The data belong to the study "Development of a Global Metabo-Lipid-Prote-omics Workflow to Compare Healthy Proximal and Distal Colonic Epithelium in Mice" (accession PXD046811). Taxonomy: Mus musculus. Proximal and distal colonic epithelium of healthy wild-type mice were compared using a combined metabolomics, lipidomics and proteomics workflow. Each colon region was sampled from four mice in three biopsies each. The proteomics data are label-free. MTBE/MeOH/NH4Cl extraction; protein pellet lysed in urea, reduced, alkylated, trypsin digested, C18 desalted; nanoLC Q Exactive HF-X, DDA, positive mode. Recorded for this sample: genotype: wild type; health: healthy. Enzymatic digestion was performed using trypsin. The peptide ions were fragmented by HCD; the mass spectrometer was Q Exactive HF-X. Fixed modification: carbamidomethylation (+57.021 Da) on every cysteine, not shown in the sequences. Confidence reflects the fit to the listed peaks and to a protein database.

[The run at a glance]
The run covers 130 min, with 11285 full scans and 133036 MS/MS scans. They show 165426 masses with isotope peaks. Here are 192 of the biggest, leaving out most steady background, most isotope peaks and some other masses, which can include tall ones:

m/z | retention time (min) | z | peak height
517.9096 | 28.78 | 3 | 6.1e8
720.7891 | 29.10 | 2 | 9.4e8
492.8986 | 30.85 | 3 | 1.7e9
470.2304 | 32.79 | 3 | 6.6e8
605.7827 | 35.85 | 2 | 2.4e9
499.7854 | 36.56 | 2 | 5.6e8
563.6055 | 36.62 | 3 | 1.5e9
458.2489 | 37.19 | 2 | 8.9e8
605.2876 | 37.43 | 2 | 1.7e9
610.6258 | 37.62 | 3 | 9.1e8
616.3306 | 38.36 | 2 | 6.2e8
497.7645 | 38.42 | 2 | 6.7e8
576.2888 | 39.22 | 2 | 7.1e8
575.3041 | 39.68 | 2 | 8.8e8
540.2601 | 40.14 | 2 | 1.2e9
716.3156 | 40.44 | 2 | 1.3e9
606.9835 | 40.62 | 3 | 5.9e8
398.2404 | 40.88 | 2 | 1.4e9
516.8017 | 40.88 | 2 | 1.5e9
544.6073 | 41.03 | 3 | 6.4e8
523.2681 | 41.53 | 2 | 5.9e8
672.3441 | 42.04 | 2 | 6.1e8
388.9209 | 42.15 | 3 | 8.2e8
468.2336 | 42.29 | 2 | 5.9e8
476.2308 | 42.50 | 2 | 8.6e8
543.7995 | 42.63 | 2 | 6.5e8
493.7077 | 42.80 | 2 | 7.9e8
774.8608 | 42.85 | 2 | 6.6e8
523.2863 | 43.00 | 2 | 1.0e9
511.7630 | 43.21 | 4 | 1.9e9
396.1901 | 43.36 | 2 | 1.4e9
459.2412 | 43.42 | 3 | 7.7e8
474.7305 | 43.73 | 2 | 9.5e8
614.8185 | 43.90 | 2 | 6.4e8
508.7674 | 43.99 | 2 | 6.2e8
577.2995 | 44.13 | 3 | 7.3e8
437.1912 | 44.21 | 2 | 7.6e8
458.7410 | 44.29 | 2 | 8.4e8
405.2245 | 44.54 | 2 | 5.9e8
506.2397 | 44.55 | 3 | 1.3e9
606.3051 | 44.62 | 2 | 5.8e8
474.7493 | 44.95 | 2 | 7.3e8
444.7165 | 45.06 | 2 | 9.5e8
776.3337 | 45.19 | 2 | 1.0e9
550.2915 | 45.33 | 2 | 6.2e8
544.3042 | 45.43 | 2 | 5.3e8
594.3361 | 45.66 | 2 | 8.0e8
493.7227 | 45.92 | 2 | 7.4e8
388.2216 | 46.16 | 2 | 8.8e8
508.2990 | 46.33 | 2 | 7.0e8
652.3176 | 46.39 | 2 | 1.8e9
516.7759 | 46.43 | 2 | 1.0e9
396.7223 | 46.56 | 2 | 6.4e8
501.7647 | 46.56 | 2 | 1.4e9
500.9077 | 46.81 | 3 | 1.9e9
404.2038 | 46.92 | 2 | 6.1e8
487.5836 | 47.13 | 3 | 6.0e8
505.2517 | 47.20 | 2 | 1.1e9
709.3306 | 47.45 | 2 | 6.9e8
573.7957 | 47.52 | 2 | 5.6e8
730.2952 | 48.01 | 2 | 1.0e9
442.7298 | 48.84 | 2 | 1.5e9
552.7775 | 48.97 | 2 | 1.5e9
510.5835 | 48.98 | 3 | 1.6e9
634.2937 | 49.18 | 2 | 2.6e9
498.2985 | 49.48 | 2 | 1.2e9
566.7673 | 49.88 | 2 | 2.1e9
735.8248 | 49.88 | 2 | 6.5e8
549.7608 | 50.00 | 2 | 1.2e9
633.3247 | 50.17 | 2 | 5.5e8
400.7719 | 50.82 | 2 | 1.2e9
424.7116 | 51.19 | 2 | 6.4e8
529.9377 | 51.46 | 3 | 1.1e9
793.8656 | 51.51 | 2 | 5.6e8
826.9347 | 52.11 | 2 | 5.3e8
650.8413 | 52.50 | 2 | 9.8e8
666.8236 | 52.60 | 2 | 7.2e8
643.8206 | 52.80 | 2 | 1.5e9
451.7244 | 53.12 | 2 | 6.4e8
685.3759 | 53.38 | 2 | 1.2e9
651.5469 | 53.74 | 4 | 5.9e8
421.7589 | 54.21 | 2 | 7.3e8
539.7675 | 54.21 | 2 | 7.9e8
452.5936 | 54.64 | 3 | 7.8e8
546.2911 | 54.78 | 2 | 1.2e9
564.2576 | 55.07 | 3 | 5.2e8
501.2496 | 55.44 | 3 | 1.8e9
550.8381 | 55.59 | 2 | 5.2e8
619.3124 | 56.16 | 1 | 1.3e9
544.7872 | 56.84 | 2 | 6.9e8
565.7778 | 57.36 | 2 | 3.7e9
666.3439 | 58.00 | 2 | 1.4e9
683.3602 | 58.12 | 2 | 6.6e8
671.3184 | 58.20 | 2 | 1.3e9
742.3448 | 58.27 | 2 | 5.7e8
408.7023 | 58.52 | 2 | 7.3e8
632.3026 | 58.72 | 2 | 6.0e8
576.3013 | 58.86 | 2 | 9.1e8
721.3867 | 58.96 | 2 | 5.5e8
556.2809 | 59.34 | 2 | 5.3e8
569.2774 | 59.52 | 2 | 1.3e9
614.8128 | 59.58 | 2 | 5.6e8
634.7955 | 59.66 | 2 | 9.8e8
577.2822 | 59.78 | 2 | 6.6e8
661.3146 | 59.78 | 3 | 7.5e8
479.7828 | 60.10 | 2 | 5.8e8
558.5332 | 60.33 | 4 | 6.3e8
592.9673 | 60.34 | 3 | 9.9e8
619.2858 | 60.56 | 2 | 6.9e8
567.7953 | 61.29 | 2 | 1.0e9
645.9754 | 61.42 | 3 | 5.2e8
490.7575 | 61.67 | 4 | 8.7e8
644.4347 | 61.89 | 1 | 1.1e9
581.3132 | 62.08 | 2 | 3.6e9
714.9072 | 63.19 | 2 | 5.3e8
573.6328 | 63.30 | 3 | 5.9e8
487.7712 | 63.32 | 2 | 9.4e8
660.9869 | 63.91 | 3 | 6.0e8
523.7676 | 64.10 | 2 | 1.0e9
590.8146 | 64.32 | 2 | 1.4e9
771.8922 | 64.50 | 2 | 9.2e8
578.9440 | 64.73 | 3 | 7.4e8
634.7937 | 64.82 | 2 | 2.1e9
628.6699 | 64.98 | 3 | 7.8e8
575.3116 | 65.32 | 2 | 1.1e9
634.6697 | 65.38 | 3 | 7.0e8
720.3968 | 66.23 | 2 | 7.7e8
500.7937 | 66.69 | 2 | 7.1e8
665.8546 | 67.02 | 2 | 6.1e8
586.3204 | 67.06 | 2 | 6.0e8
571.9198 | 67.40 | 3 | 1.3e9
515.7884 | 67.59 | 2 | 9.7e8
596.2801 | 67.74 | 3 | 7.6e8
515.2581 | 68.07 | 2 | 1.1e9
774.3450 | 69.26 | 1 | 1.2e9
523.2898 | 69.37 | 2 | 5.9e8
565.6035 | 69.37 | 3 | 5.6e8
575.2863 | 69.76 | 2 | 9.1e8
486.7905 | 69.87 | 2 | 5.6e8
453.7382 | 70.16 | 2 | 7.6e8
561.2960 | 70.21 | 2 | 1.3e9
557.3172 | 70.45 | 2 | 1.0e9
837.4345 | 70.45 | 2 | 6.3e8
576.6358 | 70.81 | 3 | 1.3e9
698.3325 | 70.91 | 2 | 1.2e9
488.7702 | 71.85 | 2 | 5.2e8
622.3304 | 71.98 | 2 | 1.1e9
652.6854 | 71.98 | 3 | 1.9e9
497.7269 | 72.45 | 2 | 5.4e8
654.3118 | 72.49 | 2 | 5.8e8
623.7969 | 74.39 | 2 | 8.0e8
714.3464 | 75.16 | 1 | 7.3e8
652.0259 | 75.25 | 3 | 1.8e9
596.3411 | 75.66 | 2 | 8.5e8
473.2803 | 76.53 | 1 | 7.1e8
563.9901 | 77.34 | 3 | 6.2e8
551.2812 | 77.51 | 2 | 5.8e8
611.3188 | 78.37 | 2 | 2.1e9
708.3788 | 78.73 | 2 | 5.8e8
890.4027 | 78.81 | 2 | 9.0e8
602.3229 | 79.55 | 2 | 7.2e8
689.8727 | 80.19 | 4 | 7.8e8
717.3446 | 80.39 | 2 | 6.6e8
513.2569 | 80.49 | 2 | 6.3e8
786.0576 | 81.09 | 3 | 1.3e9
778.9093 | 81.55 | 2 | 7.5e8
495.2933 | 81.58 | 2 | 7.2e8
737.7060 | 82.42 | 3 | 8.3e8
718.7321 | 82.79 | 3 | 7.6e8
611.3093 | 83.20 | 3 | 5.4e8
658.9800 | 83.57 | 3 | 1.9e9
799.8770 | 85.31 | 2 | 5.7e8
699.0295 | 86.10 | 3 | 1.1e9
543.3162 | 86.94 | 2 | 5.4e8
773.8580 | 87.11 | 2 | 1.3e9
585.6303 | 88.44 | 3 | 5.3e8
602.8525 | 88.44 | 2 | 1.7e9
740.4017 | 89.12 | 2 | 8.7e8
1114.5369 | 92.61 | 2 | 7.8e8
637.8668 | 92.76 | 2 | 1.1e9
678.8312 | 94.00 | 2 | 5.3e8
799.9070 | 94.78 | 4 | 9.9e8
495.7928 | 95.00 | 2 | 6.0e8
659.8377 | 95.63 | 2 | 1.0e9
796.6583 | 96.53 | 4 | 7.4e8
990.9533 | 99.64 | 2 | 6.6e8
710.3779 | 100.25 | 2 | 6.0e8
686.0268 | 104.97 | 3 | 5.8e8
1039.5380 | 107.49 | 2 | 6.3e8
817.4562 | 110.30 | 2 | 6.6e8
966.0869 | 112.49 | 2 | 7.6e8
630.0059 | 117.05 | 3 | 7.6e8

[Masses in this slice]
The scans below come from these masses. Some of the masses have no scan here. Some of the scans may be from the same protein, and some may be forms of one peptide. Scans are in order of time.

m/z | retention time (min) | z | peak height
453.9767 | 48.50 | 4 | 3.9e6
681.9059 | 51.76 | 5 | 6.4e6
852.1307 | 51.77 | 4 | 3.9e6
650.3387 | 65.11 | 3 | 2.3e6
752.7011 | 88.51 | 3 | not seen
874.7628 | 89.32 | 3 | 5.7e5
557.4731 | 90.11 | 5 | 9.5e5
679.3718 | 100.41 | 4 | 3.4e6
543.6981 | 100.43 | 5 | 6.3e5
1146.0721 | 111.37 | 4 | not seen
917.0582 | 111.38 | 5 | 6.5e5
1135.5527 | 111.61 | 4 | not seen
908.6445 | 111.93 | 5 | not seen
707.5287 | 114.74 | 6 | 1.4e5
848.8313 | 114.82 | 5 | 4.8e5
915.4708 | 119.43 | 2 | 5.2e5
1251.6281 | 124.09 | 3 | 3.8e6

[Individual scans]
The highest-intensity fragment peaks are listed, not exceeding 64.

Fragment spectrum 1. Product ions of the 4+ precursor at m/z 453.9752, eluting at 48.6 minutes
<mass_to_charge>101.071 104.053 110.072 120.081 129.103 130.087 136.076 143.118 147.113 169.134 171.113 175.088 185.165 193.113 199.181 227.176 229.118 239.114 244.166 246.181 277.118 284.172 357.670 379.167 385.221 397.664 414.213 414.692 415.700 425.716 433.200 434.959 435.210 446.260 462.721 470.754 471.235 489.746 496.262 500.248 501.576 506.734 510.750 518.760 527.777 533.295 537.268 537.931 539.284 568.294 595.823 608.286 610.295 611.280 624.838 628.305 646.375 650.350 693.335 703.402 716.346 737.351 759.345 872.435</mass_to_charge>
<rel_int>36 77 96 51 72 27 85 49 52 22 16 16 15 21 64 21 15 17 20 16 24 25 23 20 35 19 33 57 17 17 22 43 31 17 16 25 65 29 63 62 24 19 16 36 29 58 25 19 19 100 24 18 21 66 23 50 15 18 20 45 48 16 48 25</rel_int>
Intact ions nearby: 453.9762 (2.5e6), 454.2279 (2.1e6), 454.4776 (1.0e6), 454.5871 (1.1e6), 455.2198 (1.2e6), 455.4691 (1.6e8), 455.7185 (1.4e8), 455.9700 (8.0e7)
Peaks accounted for:
  147.113 y1
  284.172 y2
  385.221 y3
  193.113 y3++
  500.248 y4
  628.305 y5
  759.345 y6
  872.435 y7
  501.576 y13+++
  414.692 b8++
  471.235 b9++
  527.777 b10++
  129.103 y1-H2O
  130.087 y1-NH3
  610.295 y5-H2O
  611.280 y5-NH3
  462.721 b9-NH3++
  101.071 Q immonium
  104.053 M immonium
  110.072 H immonium
Leading candidate: NPVHN[Deamidated]GHALLMQDTHK
Confidence in the match: 75%
Other possibilities: N[Deamidated]PVHNGHALLMQDTHK 15%
Localization is not certain.
Source protein: Bifunctional 3'-phosphoadenosine 5'-phosphosulfate synthase 1 (Papss1, Q60967)

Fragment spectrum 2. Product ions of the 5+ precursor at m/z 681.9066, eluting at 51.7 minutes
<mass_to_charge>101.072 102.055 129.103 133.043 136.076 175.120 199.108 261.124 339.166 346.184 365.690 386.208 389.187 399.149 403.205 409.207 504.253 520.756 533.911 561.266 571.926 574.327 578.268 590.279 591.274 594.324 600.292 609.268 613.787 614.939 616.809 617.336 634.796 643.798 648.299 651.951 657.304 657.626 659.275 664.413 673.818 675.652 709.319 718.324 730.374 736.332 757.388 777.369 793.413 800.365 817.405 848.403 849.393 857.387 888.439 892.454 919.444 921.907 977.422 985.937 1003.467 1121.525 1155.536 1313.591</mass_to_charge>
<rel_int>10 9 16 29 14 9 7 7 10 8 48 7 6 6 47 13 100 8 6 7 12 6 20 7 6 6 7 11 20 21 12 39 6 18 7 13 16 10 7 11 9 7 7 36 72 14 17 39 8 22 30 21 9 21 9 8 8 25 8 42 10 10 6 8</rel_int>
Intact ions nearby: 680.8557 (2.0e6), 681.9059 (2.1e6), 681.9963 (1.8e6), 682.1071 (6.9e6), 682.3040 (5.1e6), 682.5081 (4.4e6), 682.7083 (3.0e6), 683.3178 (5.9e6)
Peaks accounted for:
  175.120 y1
  346.184 y3
  403.205 y4
  504.253 y5
  617.336 y6
  777.369 y7
  389.187 y7++
  848.403 y8
  919.444 y9
  718.324 y14++
  386.208 b4
  590.279 b11++
  736.332 b13++
  800.365 b14++
  533.911 b14+++
  857.387 b15++
  571.926 b15+++
  921.907 b16++
  614.939 b16+++
  985.937 b17++
  657.626 b17+++
  709.319 y14-H2O++
  977.422 b17-NH3++
  199.108 internal PT
  101.072 Q immonium
  102.055 E immonium
  133.043 C(cam) immonium
  136.076 Y immonium
Leading candidate: KAADAHVDAHYYEQNEQPTGTCAACITGGNR
Confidence in the match: 99%
Source protein: Adenosine kinase (Adk, P55264)

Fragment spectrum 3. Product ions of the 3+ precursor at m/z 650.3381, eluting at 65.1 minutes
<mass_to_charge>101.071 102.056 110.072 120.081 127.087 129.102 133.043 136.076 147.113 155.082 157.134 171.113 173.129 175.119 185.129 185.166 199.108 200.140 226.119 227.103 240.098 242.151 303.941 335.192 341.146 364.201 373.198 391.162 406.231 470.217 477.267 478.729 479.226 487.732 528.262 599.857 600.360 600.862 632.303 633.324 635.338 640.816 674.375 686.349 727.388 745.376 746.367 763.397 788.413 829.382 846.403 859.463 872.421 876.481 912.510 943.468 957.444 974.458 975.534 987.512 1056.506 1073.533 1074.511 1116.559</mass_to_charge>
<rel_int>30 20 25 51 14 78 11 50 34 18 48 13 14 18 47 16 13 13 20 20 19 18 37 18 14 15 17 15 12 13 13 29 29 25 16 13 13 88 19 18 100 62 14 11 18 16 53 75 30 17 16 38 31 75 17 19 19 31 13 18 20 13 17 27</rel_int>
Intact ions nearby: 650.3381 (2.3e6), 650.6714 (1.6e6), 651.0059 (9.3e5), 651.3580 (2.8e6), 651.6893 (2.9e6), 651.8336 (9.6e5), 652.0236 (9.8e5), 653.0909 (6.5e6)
Peaks accounted for:
  147.113 y1
  335.192 y3
  406.231 y4
  477.267 y5
  635.338 y7
  763.397 y8
  876.481 y9
  975.534 y10
  846.403 b7
  974.458 b8
  487.732 b8++
  1073.533 b9
  686.349 b12++
  129.102 y1-H2O
  745.376 y8-H2O
  746.367 y8-NH3
  373.198 y8-H2O++
  859.463 y9-NH3
  829.382 b7-NH3
  957.444 b8-NH3
  478.729 b8-H2O++
  479.226 b8-NH3++
  1056.506 b9-NH3
  528.262 b9-H2O++
  101.071 a1
  199.108 internal PE-CO
  227.103 internal PE
  242.151 internal LQ
  391.162 internal FDQ
  102.056 E immonium
  120.081 F immonium
Leading candidate: QTKPEFDQVLQGTAASTK
Confidence in the match: 99%
Source protein: Exocyst complex component 7 (Exoc7, O35250)
Further peaks fit a co-eluting peptide: ALEQANGELEVK/2 at m/z 650.84, with b2 185.129, y6 674.375, y7 788.413, y9 987.512, y10 1116.559

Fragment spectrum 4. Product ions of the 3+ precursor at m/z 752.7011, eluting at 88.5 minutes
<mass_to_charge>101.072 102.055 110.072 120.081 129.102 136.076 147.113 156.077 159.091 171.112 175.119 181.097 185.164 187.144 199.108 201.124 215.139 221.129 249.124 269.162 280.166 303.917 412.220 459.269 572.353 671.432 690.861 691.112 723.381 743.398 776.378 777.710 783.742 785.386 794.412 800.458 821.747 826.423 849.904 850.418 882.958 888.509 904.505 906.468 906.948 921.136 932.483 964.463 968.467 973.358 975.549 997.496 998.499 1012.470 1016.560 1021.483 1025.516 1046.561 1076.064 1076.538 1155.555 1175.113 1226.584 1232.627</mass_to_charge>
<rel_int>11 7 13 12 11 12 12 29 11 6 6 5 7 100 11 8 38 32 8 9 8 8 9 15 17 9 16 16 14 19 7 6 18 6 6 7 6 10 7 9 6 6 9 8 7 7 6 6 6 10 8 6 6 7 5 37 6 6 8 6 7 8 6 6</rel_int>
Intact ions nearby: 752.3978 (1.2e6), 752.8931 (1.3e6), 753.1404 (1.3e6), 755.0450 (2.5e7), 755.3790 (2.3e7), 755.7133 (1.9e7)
Peaks accounted for:
  156.077 y1
  269.162 y2
  997.496 y8
  1155.555 y10
  1226.584 y11
  785.386 y14++
  849.904 y15++
  906.468 y16++
  1021.483 y18++
  215.139 b2
  776.378 y14-H2O++
  1012.470 b9-H2O
  187.144 a2
  102.055 E immonium
  110.072 H immonium
  998.499 y8 iso1
Leading candidate: TIDDLEETLASAKEENVEIH
Confidence in the match: 90%
Source protein: Isoform 2 of Tropomyosin beta chain (Tpm2, P58774-2)

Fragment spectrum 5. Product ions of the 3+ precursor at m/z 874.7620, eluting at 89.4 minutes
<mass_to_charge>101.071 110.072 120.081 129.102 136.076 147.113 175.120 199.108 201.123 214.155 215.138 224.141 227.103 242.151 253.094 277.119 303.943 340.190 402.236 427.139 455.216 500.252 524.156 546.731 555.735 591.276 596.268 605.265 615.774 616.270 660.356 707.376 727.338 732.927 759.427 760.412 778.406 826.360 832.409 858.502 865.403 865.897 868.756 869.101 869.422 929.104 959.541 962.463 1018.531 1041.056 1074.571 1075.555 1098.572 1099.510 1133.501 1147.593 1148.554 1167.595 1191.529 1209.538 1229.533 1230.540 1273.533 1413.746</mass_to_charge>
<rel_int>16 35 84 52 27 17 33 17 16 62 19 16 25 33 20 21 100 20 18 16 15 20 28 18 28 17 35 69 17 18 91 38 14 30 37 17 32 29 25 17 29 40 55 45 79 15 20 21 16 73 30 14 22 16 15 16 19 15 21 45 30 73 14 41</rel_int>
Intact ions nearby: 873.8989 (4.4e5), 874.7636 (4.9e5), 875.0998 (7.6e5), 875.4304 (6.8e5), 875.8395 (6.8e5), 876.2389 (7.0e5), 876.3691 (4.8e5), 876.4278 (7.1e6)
Peaks accounted for:
  147.113 y1
  660.356 y6
  759.427 y7
  858.502 y8
  959.541 y9
  1074.571 y10
  1413.746 y13
  707.376 y13++
  1041.056 y19++
  1098.572 y20++
  778.406 y21+++
  427.139 b3
  555.735 b9++
  1209.538 b10
  605.265 b10++
  129.102 y1-H2O
  524.156 b4-H2O
  546.731 b9-H2O++
  1191.529 b10-H2O
  596.268 b10-H2O++
  868.756 precursor-H2O+++
  340.190 internal PEL
  455.216 internal PELD
  110.072 H immonium
Leading candidate: ECHDPSDRLVPELDTVVPLESSK
Confidence in the match: 90%
Source protein: Propionyl-CoA carboxylase beta chain, mitochondrial (Pccb, Q99MN9)

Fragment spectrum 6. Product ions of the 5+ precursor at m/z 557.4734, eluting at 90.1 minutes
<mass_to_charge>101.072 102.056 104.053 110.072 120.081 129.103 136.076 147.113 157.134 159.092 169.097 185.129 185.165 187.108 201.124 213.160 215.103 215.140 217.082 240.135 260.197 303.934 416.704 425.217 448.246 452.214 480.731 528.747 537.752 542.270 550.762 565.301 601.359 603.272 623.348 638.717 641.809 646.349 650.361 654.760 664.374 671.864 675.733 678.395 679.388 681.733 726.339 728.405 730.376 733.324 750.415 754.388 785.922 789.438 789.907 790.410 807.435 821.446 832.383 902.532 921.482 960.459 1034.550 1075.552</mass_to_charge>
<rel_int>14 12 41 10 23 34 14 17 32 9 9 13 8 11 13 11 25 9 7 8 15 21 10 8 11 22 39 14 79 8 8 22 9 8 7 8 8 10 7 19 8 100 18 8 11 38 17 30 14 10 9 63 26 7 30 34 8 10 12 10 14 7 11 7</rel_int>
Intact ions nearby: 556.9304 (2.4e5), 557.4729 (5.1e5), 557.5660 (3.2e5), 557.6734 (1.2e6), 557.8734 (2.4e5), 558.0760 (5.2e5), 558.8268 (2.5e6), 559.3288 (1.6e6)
Peaks accounted for:
  147.113 y1
  452.214 y4
  565.301 y5
  664.374 y6
  921.482 y8
  1034.550 y9
  646.349 y11++
  754.388 y13++
  789.907 y14++
  733.324 b6
  832.383 b7
  416.704 b7++
  960.459 b8
  480.731 b8++
  537.752 b9++
  603.272 b10++
  129.103 y1-H2O
  528.747 b9-H2O++
  102.056 a1
  101.072 Q immonium
  104.053 M immonium
  110.072 H immonium
  790.410 y14++ iso1
Leading candidate: EHHLSEVQNMASEEKLEQVLSSMK
Confidence in the match: 99%
Source protein: Isocitrate dehydrogenase [NAD] subunit, mitochondrial (Idh3b, Q91VA7)

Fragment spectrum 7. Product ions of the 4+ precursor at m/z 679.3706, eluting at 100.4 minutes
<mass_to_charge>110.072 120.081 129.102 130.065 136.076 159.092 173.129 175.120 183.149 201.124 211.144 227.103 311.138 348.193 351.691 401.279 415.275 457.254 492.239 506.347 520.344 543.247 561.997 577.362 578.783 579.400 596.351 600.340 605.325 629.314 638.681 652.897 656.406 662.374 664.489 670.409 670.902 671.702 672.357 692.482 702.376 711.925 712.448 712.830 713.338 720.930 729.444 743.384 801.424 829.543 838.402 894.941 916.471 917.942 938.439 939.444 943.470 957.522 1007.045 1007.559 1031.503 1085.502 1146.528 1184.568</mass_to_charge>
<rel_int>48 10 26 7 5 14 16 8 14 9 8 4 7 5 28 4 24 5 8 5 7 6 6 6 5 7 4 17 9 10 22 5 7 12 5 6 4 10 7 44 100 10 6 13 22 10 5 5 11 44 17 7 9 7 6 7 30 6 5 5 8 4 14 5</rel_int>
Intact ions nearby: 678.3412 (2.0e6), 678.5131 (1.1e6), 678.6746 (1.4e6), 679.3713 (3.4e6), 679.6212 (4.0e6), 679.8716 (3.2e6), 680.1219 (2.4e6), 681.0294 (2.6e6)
Peaks accounted for:
  175.120 y1
  492.239 y3
  605.325 y4
  702.376 y5
  351.691 y5++
  916.471 y7
  1031.503 y8
  1146.528 y9
  838.402 y14++
  894.941 y15++
  943.470 y16++
  629.314 y16+++
  579.400 b5
  692.482 b6
  829.543 b7
  415.275 b7++
  520.344 b9++
  577.362 b11++
  670.409 b12++
  720.930 b13++
  561.997 b15+++
  600.340 b16+++
  957.522 b17++
  638.681 b17+++
  1007.045 b18++
  671.702 b18+++
  711.925 b13-H2O++
  664.489 a6
  183.149 internal PL-CO
  211.144 internal PL
  110.072 H immonium
  159.092 W immonium
Leading candidate: RPVLLLHPLGGWTKDDDVPLMWR
Confidence in the match: 99%
Source protein: Bifunctional 3'-phosphoadenosine 5'-phosphosulfate synthase 1 (Papss1, Q60967)

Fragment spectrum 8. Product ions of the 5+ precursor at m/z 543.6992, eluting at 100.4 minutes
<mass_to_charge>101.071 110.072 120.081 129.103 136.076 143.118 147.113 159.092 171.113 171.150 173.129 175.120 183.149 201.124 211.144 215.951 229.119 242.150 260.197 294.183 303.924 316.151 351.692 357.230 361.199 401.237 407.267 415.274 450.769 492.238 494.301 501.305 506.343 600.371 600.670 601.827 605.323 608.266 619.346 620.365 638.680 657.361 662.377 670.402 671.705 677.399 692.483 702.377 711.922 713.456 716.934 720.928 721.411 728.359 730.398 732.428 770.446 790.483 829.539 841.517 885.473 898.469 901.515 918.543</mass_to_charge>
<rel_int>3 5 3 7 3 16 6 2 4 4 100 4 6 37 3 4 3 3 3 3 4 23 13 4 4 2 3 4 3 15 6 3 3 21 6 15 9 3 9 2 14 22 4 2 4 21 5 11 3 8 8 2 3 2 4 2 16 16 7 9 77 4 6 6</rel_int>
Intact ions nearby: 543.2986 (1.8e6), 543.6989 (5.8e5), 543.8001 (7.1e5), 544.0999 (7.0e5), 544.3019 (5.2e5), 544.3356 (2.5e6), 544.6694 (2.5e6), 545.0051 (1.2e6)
The same neutral mass as scan 7, at another charge and at about the same time. Shared peaks include that scan's b13++, b17+++, b18+++, y1, y3, y4, y5 and y5++.
Peaks accounted for:
  175.120 y1
  361.199 y2
  492.238 y3
  605.323 y4
  702.377 y5
  351.692 y5++
  692.483 b6
  829.539 b7
  415.274 b7++
  670.402 b12++
  720.928 b13++
  638.680 b17+++
  671.705 b18+++
  898.469 y7-H2O
  711.922 b13-H2O++
  110.072 H immonium
  159.092 W immonium
Leading candidate: RPVLLLHPLGGWTKDDDVPLMWR
Confidence in the match: 90%
Source protein: Bifunctional 3'-phosphoadenosine 5'-phosphosulfate synthase 1 (Papss1, Q60967)
Further peaks fit a co-eluting peptide: SLDIYSFIK/2 at m/z 543.30, with y1 147.113, b2 201.124, y2 260.197, b3 316.151, y3 407.267, y4 494.301, y5 657.361, y6 770.446, y7 885.473

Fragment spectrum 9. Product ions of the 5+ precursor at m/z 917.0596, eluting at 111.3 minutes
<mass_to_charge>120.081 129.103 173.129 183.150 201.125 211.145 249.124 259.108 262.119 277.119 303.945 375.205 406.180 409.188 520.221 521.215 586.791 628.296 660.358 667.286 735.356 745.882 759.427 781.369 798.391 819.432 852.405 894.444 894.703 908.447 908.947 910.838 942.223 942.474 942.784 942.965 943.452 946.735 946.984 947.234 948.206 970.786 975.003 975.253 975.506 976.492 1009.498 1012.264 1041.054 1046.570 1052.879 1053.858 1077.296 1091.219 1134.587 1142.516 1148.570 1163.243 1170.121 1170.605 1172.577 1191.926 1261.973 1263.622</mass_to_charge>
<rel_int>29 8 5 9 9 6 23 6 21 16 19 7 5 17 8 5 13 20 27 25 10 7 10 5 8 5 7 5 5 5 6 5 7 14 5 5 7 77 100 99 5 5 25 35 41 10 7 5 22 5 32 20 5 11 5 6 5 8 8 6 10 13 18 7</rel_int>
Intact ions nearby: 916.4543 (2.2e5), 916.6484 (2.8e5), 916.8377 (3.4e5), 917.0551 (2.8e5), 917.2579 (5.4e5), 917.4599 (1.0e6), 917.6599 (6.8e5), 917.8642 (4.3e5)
Peaks accounted for:
  660.358 y6
  759.427 y7
  1052.879 y28+++
  1091.219 y29+++
  1191.926 y32+++
  1261.973 y34+++
  277.119 b2
  798.391 b6
  129.103 y1-H2O
  259.108 b2-H2O
  406.180 b3-H2O
  520.221 b4-H2O
  667.286 b5-H2O
  249.124 a2
  375.205 internal NFL
  409.188 internal FFN
  628.296 internal PLSSQD
  120.081 F immonium
Leading candidate: EFFNFLPLSSQDPAPIRECHDPSDRLVPELDTVVPLESSK
Confidence in the match: 60%
Source protein: Propionyl-CoA carboxylase beta chain, mitochondrial (Pccb, Q99MN9), if the peptide is right

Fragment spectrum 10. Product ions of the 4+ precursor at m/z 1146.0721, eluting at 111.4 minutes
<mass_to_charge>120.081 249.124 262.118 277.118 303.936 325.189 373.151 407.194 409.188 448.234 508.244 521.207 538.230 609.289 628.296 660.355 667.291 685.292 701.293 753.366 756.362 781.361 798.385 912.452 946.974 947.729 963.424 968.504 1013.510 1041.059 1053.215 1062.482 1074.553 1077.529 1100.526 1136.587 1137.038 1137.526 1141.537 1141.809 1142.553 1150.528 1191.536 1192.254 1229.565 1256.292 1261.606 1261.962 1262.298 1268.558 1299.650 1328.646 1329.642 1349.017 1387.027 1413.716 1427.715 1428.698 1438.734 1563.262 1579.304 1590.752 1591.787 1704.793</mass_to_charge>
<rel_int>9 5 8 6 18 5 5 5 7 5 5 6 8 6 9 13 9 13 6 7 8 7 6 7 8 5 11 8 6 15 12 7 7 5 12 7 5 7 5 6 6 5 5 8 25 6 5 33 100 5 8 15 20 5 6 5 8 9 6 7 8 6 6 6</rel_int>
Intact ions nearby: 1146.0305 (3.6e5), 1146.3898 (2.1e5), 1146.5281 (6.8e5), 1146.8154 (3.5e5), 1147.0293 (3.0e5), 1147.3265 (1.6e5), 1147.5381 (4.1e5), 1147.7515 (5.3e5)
Relative to scan 5, this peptide measures about 1959.00 Da heavier. The peaks in common include scan 5's y6, y10 and y19++.
Peaks accounted for:
  660.355 y6
  1074.553 y10
  1041.059 y19++
  1261.962 y34+++
  1299.650 y35+++
  277.118 b2
  538.230 b4
  685.292 b5
  798.385 b6
  521.207 b4-NH3
  667.291 b5-H2O
  781.361 b6-NH3
  1077.529 b9-H2O
  249.124 a2
  1141.809 precursor-NH3++++
  409.188 internal FFN
  628.296 internal PLSSQD
  120.081 F immonium
  1262.298 y34+++ iso1
Leading candidate: EFFNFLPLSSQDPAPIRECHDPSDRLVPELDTVVPLESSK
Confidence in the match: 60%
Source protein: Propionyl-CoA carboxylase beta chain, mitochondrial (Pccb, Q99MN9), if the peptide is right
Further peaks fit a co-eluting peptide: WGEAGAEYVVESTGVFTTMEK/2 at m/z 1146.03, with b3 373.151, y3 407.194, y4 508.244, y5 609.289, b7 701.293, y6 756.362, y8 912.452, b9 963.424, b10 1062.482, y10 1100.526, b11 1191.536, y11 1229.565, y12 1328.646, y13 1427.715

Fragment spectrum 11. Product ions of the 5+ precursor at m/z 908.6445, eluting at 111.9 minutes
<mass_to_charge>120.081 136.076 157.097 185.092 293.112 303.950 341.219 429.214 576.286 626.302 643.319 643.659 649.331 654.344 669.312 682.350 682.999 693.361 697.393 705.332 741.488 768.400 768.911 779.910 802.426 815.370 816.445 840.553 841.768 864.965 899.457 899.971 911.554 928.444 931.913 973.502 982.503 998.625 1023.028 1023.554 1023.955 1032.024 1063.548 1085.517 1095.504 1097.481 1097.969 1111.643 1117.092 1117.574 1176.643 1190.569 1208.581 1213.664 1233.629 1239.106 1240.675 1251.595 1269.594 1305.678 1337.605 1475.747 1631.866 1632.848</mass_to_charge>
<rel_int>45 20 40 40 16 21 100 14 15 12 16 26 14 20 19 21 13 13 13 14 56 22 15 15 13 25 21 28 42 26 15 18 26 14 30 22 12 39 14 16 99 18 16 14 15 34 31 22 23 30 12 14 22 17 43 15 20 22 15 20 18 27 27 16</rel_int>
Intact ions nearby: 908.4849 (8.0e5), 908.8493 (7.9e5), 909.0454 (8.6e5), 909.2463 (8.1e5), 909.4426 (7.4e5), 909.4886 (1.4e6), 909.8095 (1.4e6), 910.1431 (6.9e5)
Peaks accounted for:
  1269.594 y10
  931.913 y15++
  1023.955 y17++
  1097.481 y18++
  1239.106 y21++
  654.344 b12++
  768.400 b14++
  1632.848 b15
  982.503 b18++
  1032.024 b19++
  1117.092 b21++
  649.331 b6-H2O
  973.502 b18-H2O++
  1023.028 b19-H2O++
  120.081 F immonium
  136.076 Y immonium
Leading candidate: MKQHAAVLEEGILDPETTVVAIFPSPMMYAGPTEVQWHCR
Confidence in the match: 90%
Source protein: Bifunctional 3'-phosphoadenosine 5'-phosphosulfate synthase 1 (Papss1, Q60967)
Further peaks fit a co-eluting peptide: SPPFFESLTLDLQPPK/2 at m/z 908.48, with b2 185.092, y3 341.219, b4 429.214, b5 576.286, y6 697.393, y10 1111.643, y11 1240.675, b13 1475.747, y14 1631.866

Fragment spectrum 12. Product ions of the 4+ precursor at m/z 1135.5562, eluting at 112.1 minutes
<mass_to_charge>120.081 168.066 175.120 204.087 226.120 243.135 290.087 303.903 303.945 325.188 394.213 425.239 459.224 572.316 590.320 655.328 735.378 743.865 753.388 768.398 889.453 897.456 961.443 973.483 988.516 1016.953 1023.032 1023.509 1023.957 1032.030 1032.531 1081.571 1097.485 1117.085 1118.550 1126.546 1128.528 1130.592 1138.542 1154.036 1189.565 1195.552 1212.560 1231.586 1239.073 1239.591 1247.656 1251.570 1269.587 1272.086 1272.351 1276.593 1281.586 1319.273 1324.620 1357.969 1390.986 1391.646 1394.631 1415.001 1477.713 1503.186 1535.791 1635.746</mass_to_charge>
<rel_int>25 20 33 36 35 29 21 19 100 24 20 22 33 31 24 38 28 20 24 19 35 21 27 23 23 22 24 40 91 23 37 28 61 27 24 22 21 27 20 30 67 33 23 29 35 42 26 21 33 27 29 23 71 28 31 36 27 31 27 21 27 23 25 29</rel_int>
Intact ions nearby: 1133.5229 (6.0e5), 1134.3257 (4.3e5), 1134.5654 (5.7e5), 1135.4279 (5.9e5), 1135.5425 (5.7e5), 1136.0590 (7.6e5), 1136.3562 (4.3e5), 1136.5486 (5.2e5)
Same neutral mass as scan 11, in a different charge state and at about the same time. Recurring here: scan 11's b14++, b19++, b21++, y10, y17++ and y18++.
Peaks accounted for:
  175.120 y1
  1212.560 y9
  1269.587 y10
  1023.957 y17++
  1097.485 y18++
  1154.036 y19++
  1189.565 y20++
  1239.073 y21++
  1535.791 b14
  768.398 b14++
  655.328 b18+++
  1032.030 b19++
  1081.571 b20++
  1117.085 b21++
  1195.552 y9-NH3
  1251.570 y10-H2O
  973.483 b18-H2O++
  1023.032 b19-H2O++
  1023.509 b19-NH3++
  226.120 internal AGP
  120.081 F immonium
  1032.531 b19++ iso1
Leading candidate: MKQHAAVLEEGILDPETTVVAIFPSPMMYAGPTEVQWHCR
Confidence in the match: 90%
Source protein: Bifunctional 3'-phosphoadenosine 5'-phosphosulfate synthase 1 (Papss1, Q60967)

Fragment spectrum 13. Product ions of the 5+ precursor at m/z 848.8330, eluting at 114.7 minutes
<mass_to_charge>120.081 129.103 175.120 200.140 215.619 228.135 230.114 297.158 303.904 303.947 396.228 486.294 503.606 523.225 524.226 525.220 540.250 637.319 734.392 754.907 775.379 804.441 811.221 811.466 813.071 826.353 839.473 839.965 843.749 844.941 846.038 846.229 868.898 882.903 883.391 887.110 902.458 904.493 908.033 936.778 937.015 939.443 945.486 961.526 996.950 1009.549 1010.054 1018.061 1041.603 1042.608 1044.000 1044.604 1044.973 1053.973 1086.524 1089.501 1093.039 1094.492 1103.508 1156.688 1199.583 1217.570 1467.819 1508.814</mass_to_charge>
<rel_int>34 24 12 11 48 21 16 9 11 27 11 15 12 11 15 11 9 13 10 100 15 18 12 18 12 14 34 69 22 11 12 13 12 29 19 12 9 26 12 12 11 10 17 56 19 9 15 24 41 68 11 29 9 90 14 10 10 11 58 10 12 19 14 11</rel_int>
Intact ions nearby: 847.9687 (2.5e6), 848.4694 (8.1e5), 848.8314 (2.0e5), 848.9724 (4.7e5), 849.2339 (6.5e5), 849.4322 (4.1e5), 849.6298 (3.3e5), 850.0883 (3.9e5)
Peaks accounted for:
  175.120 y1
  1086.524 y9
  1199.583 y10
  1508.814 y13
  754.907 y13++
  503.606 y13+++
  804.441 y14++
  904.493 y16++
  961.526 y17++
  1018.061 y18++
  826.353 b12++
  882.903 b13++
  939.443 b14++
  996.950 b15++
  1053.973 b17++
  1103.508 b18++
  1009.549 y18-NH3++
  1044.973 b17-H2O++
  1094.492 b18-H2O++
  200.140 internal IN-CO
  228.135 internal IN
  120.081 F immonium
  1010.054 y18-NH3++ iso1
Leading candidate: EREYLQCLHFDCLLDGGVINLSVPIVLTATHEDKER
Confidence in the match: 90%
Source protein: Bifunctional 3'-phosphoadenosine 5'-phosphosulfate synthase 1 (Papss1, Q60967)

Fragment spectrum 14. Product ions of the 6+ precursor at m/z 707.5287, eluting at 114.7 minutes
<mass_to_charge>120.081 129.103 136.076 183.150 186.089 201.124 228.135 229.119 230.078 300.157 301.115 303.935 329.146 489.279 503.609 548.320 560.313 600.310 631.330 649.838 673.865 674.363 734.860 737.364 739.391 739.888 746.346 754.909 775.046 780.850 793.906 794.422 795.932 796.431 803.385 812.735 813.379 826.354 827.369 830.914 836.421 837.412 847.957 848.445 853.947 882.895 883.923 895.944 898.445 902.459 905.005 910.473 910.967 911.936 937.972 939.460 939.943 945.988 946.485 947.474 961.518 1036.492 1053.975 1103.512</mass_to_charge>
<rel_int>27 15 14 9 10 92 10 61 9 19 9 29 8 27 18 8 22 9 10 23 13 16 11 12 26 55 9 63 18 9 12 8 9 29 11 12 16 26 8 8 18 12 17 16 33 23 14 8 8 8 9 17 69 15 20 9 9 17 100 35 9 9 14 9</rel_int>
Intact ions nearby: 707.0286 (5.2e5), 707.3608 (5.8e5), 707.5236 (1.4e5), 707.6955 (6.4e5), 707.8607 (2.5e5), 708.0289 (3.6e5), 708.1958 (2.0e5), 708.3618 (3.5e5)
Same neutral mass as scan 13, at another charge and at about the same time. Recurring here: scan 13's b12++, b13++, b17++, b18++, y13++, y13+++ and y17++.
Peaks accounted for:
  813.379 y6
  600.310 y10++
  649.838 y11++
  754.909 y13++
  503.609 y13+++
  847.957 y15++
  961.518 y17++
  746.346 b11++
  826.354 b12++
  882.895 b13++
  1053.975 b17++
  1103.512 b18++
  795.932 y14-NH3++
  230.078 internal DGG
  329.146 internal DGGV
  120.081 F immonium
  136.076 Y immonium
Leading candidate: EREYLQCLHFDCLLDGGVINLSVPIVLTATHEDKER
Confidence in the match: 90%
Source protein: Bifunctional 3'-phosphoadenosine 5'-phosphosulfate synthase 1 (Papss1, Q60967)

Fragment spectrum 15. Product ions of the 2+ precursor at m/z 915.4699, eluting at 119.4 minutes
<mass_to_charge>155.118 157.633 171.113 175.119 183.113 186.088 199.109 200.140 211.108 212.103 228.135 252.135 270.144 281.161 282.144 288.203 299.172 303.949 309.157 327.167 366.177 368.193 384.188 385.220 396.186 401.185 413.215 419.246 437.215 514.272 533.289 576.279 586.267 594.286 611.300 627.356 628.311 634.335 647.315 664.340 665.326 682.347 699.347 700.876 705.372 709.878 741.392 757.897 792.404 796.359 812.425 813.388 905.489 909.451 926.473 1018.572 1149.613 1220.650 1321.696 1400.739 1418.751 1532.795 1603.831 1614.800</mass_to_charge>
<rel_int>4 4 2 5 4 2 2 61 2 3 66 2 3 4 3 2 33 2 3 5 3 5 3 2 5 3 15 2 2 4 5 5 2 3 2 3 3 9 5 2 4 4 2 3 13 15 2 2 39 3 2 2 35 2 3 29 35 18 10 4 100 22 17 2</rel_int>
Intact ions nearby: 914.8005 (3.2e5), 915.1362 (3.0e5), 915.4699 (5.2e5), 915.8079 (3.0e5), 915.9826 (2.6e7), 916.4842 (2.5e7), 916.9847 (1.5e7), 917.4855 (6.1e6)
Peaks accounted for:
  175.119 y1
  288.203 y2
  419.246 y3
  533.289 y4
  634.335 y5
  705.372 y6
  792.404 y7
  905.489 y8
  1018.572 y9
  1149.613 y10
  1220.650 y11
  1321.696 y12
  228.135 b2
  299.172 b3
  396.186 b4
  211.108 b2-NH3
  281.161 b3-H2O
  282.144 b3-NH3
  200.140 a2
  368.193 a4
Leading candidate: NIAN[Ammonia-loss]P[Oxidation]TAMLLSATNMLR
Confidence in the match: 60%
Source protein: Isocitrate dehydrogenase [NAD] subunit, mitochondrial (Idh3b, Q91VA7), if the peptide is right

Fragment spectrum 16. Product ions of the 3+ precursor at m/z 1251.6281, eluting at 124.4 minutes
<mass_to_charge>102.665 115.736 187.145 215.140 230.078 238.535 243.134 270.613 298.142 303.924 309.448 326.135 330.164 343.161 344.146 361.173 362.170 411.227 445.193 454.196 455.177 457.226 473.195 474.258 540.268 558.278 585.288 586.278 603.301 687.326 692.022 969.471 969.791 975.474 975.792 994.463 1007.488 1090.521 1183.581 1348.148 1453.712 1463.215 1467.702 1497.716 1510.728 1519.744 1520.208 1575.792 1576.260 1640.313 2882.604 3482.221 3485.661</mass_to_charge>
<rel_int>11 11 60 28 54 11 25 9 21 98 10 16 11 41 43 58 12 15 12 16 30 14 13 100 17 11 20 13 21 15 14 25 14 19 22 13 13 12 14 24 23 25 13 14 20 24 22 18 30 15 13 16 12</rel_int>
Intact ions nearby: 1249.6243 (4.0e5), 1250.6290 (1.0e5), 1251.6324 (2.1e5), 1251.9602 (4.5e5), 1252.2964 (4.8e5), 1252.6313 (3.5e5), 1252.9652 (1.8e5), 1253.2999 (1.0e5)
Peaks accounted for:
  361.173 y3
  474.258 y4
  603.301 y5
  215.140 b2
  330.164 b3
  445.193 b4
  558.278 b5
  687.326 b6
  994.463 b18++
  1183.581 b21++
  1348.148 b24++
  1575.792 b28++
  1640.313 b29++
  343.161 y3-H2O
  344.146 y3-NH3
  457.226 y4-NH3
  585.288 y5-H2O
  586.278 y5-NH3
  540.268 b5-H2O
  1453.712 b26-H2O++
  1510.728 b27-NH3++
  187.145 a2
  230.078 internal NN[Deamidated]
  243.134 internal LE
Leading candidate: TIDDLEETLASAKEENVEIHQTLDQTLLELNN[Deamidated]L
Confidence in the match: 70%
Other possibilities: TIDDLEETLASAKEENVEIHQTLDQTLLELN[Deamidated]NL 20%
Localization is not certain.
Source protein: Isoform 2 of Tropomyosin beta chain (Tpm2, P58774-2)

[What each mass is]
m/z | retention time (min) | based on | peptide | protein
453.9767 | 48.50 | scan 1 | NPVHN[Deamidated]GHALLMQDTHK (site uncertain) | Papss1
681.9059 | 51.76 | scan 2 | KAADAHVDAHYYEQNEQPTGTCAACITGGNR | Adk
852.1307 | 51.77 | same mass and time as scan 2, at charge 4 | KAADAHVDAHYYEQNEQPTGTCAACITGGNR | Adk
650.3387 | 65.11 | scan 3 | QTKPEFDQVLQGTAASTK | Exoc7
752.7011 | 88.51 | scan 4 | TIDDLEETLASAKEENVEIH | Tpm2
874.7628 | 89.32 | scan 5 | ECHDPSDRLVPELDTVVPLESSK | Pccb
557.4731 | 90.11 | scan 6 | EHHLSEVQNMASEEKLEQVLSSMK | Idh3b
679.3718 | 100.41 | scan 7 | RPVLLLHPLGGWTKDDDVPLMWR | Papss1
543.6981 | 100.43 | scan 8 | RPVLLLHPLGGWTKDDDVPLMWR | Papss1
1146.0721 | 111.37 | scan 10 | EFFNFLPLSSQDPAPIRECHDPSDRLVPELDTVVPLESSK (uncertain) | Pccb, if the peptide is right
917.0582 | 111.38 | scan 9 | EFFNFLPLSSQDPAPIRECHDPSDRLVPELDTVVPLESSK (uncertain) | Pccb, if the peptide is right
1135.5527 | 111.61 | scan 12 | MKQHAAVLEEGILDPETTVVAIFPSPMMYAGPTEVQWHCR | Papss1
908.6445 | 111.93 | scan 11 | MKQHAAVLEEGILDPETTVVAIFPSPMMYAGPTEVQWHCR | Papss1
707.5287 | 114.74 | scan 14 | EREYLQCLHFDCLLDGGVINLSVPIVLTATHEDKER | Papss1
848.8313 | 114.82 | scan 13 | EREYLQCLHFDCLLDGGVINLSVPIVLTATHEDKER | Papss1
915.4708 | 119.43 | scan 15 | NIAN[Ammonia-loss]P[Oxidation]TAMLLSATNMLR (uncertain) | Idh3b, if the peptide is right
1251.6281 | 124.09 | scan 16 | TIDDLEETLASAKEENVEIHQTLDQTLLELNN[Deamidated]L (site uncertain) | Tpm2

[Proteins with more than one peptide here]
- Scans 1, 7, 8, 11, 12, 13 and 14: 4 peptides of Bifunctional 3'-phosphoadenosine 5'-phosphosulfate synthase 1 (Papss1, Q60967). These scans cover residues 284-319, 422-437 and 446-508 of its 624 residues.
- Scans 4 and 16: 2 peptides of Isoform 2 of Tropomyosin beta chain (Tpm2, P58774-2). These scans cover residues 252-284 of its 284 residues.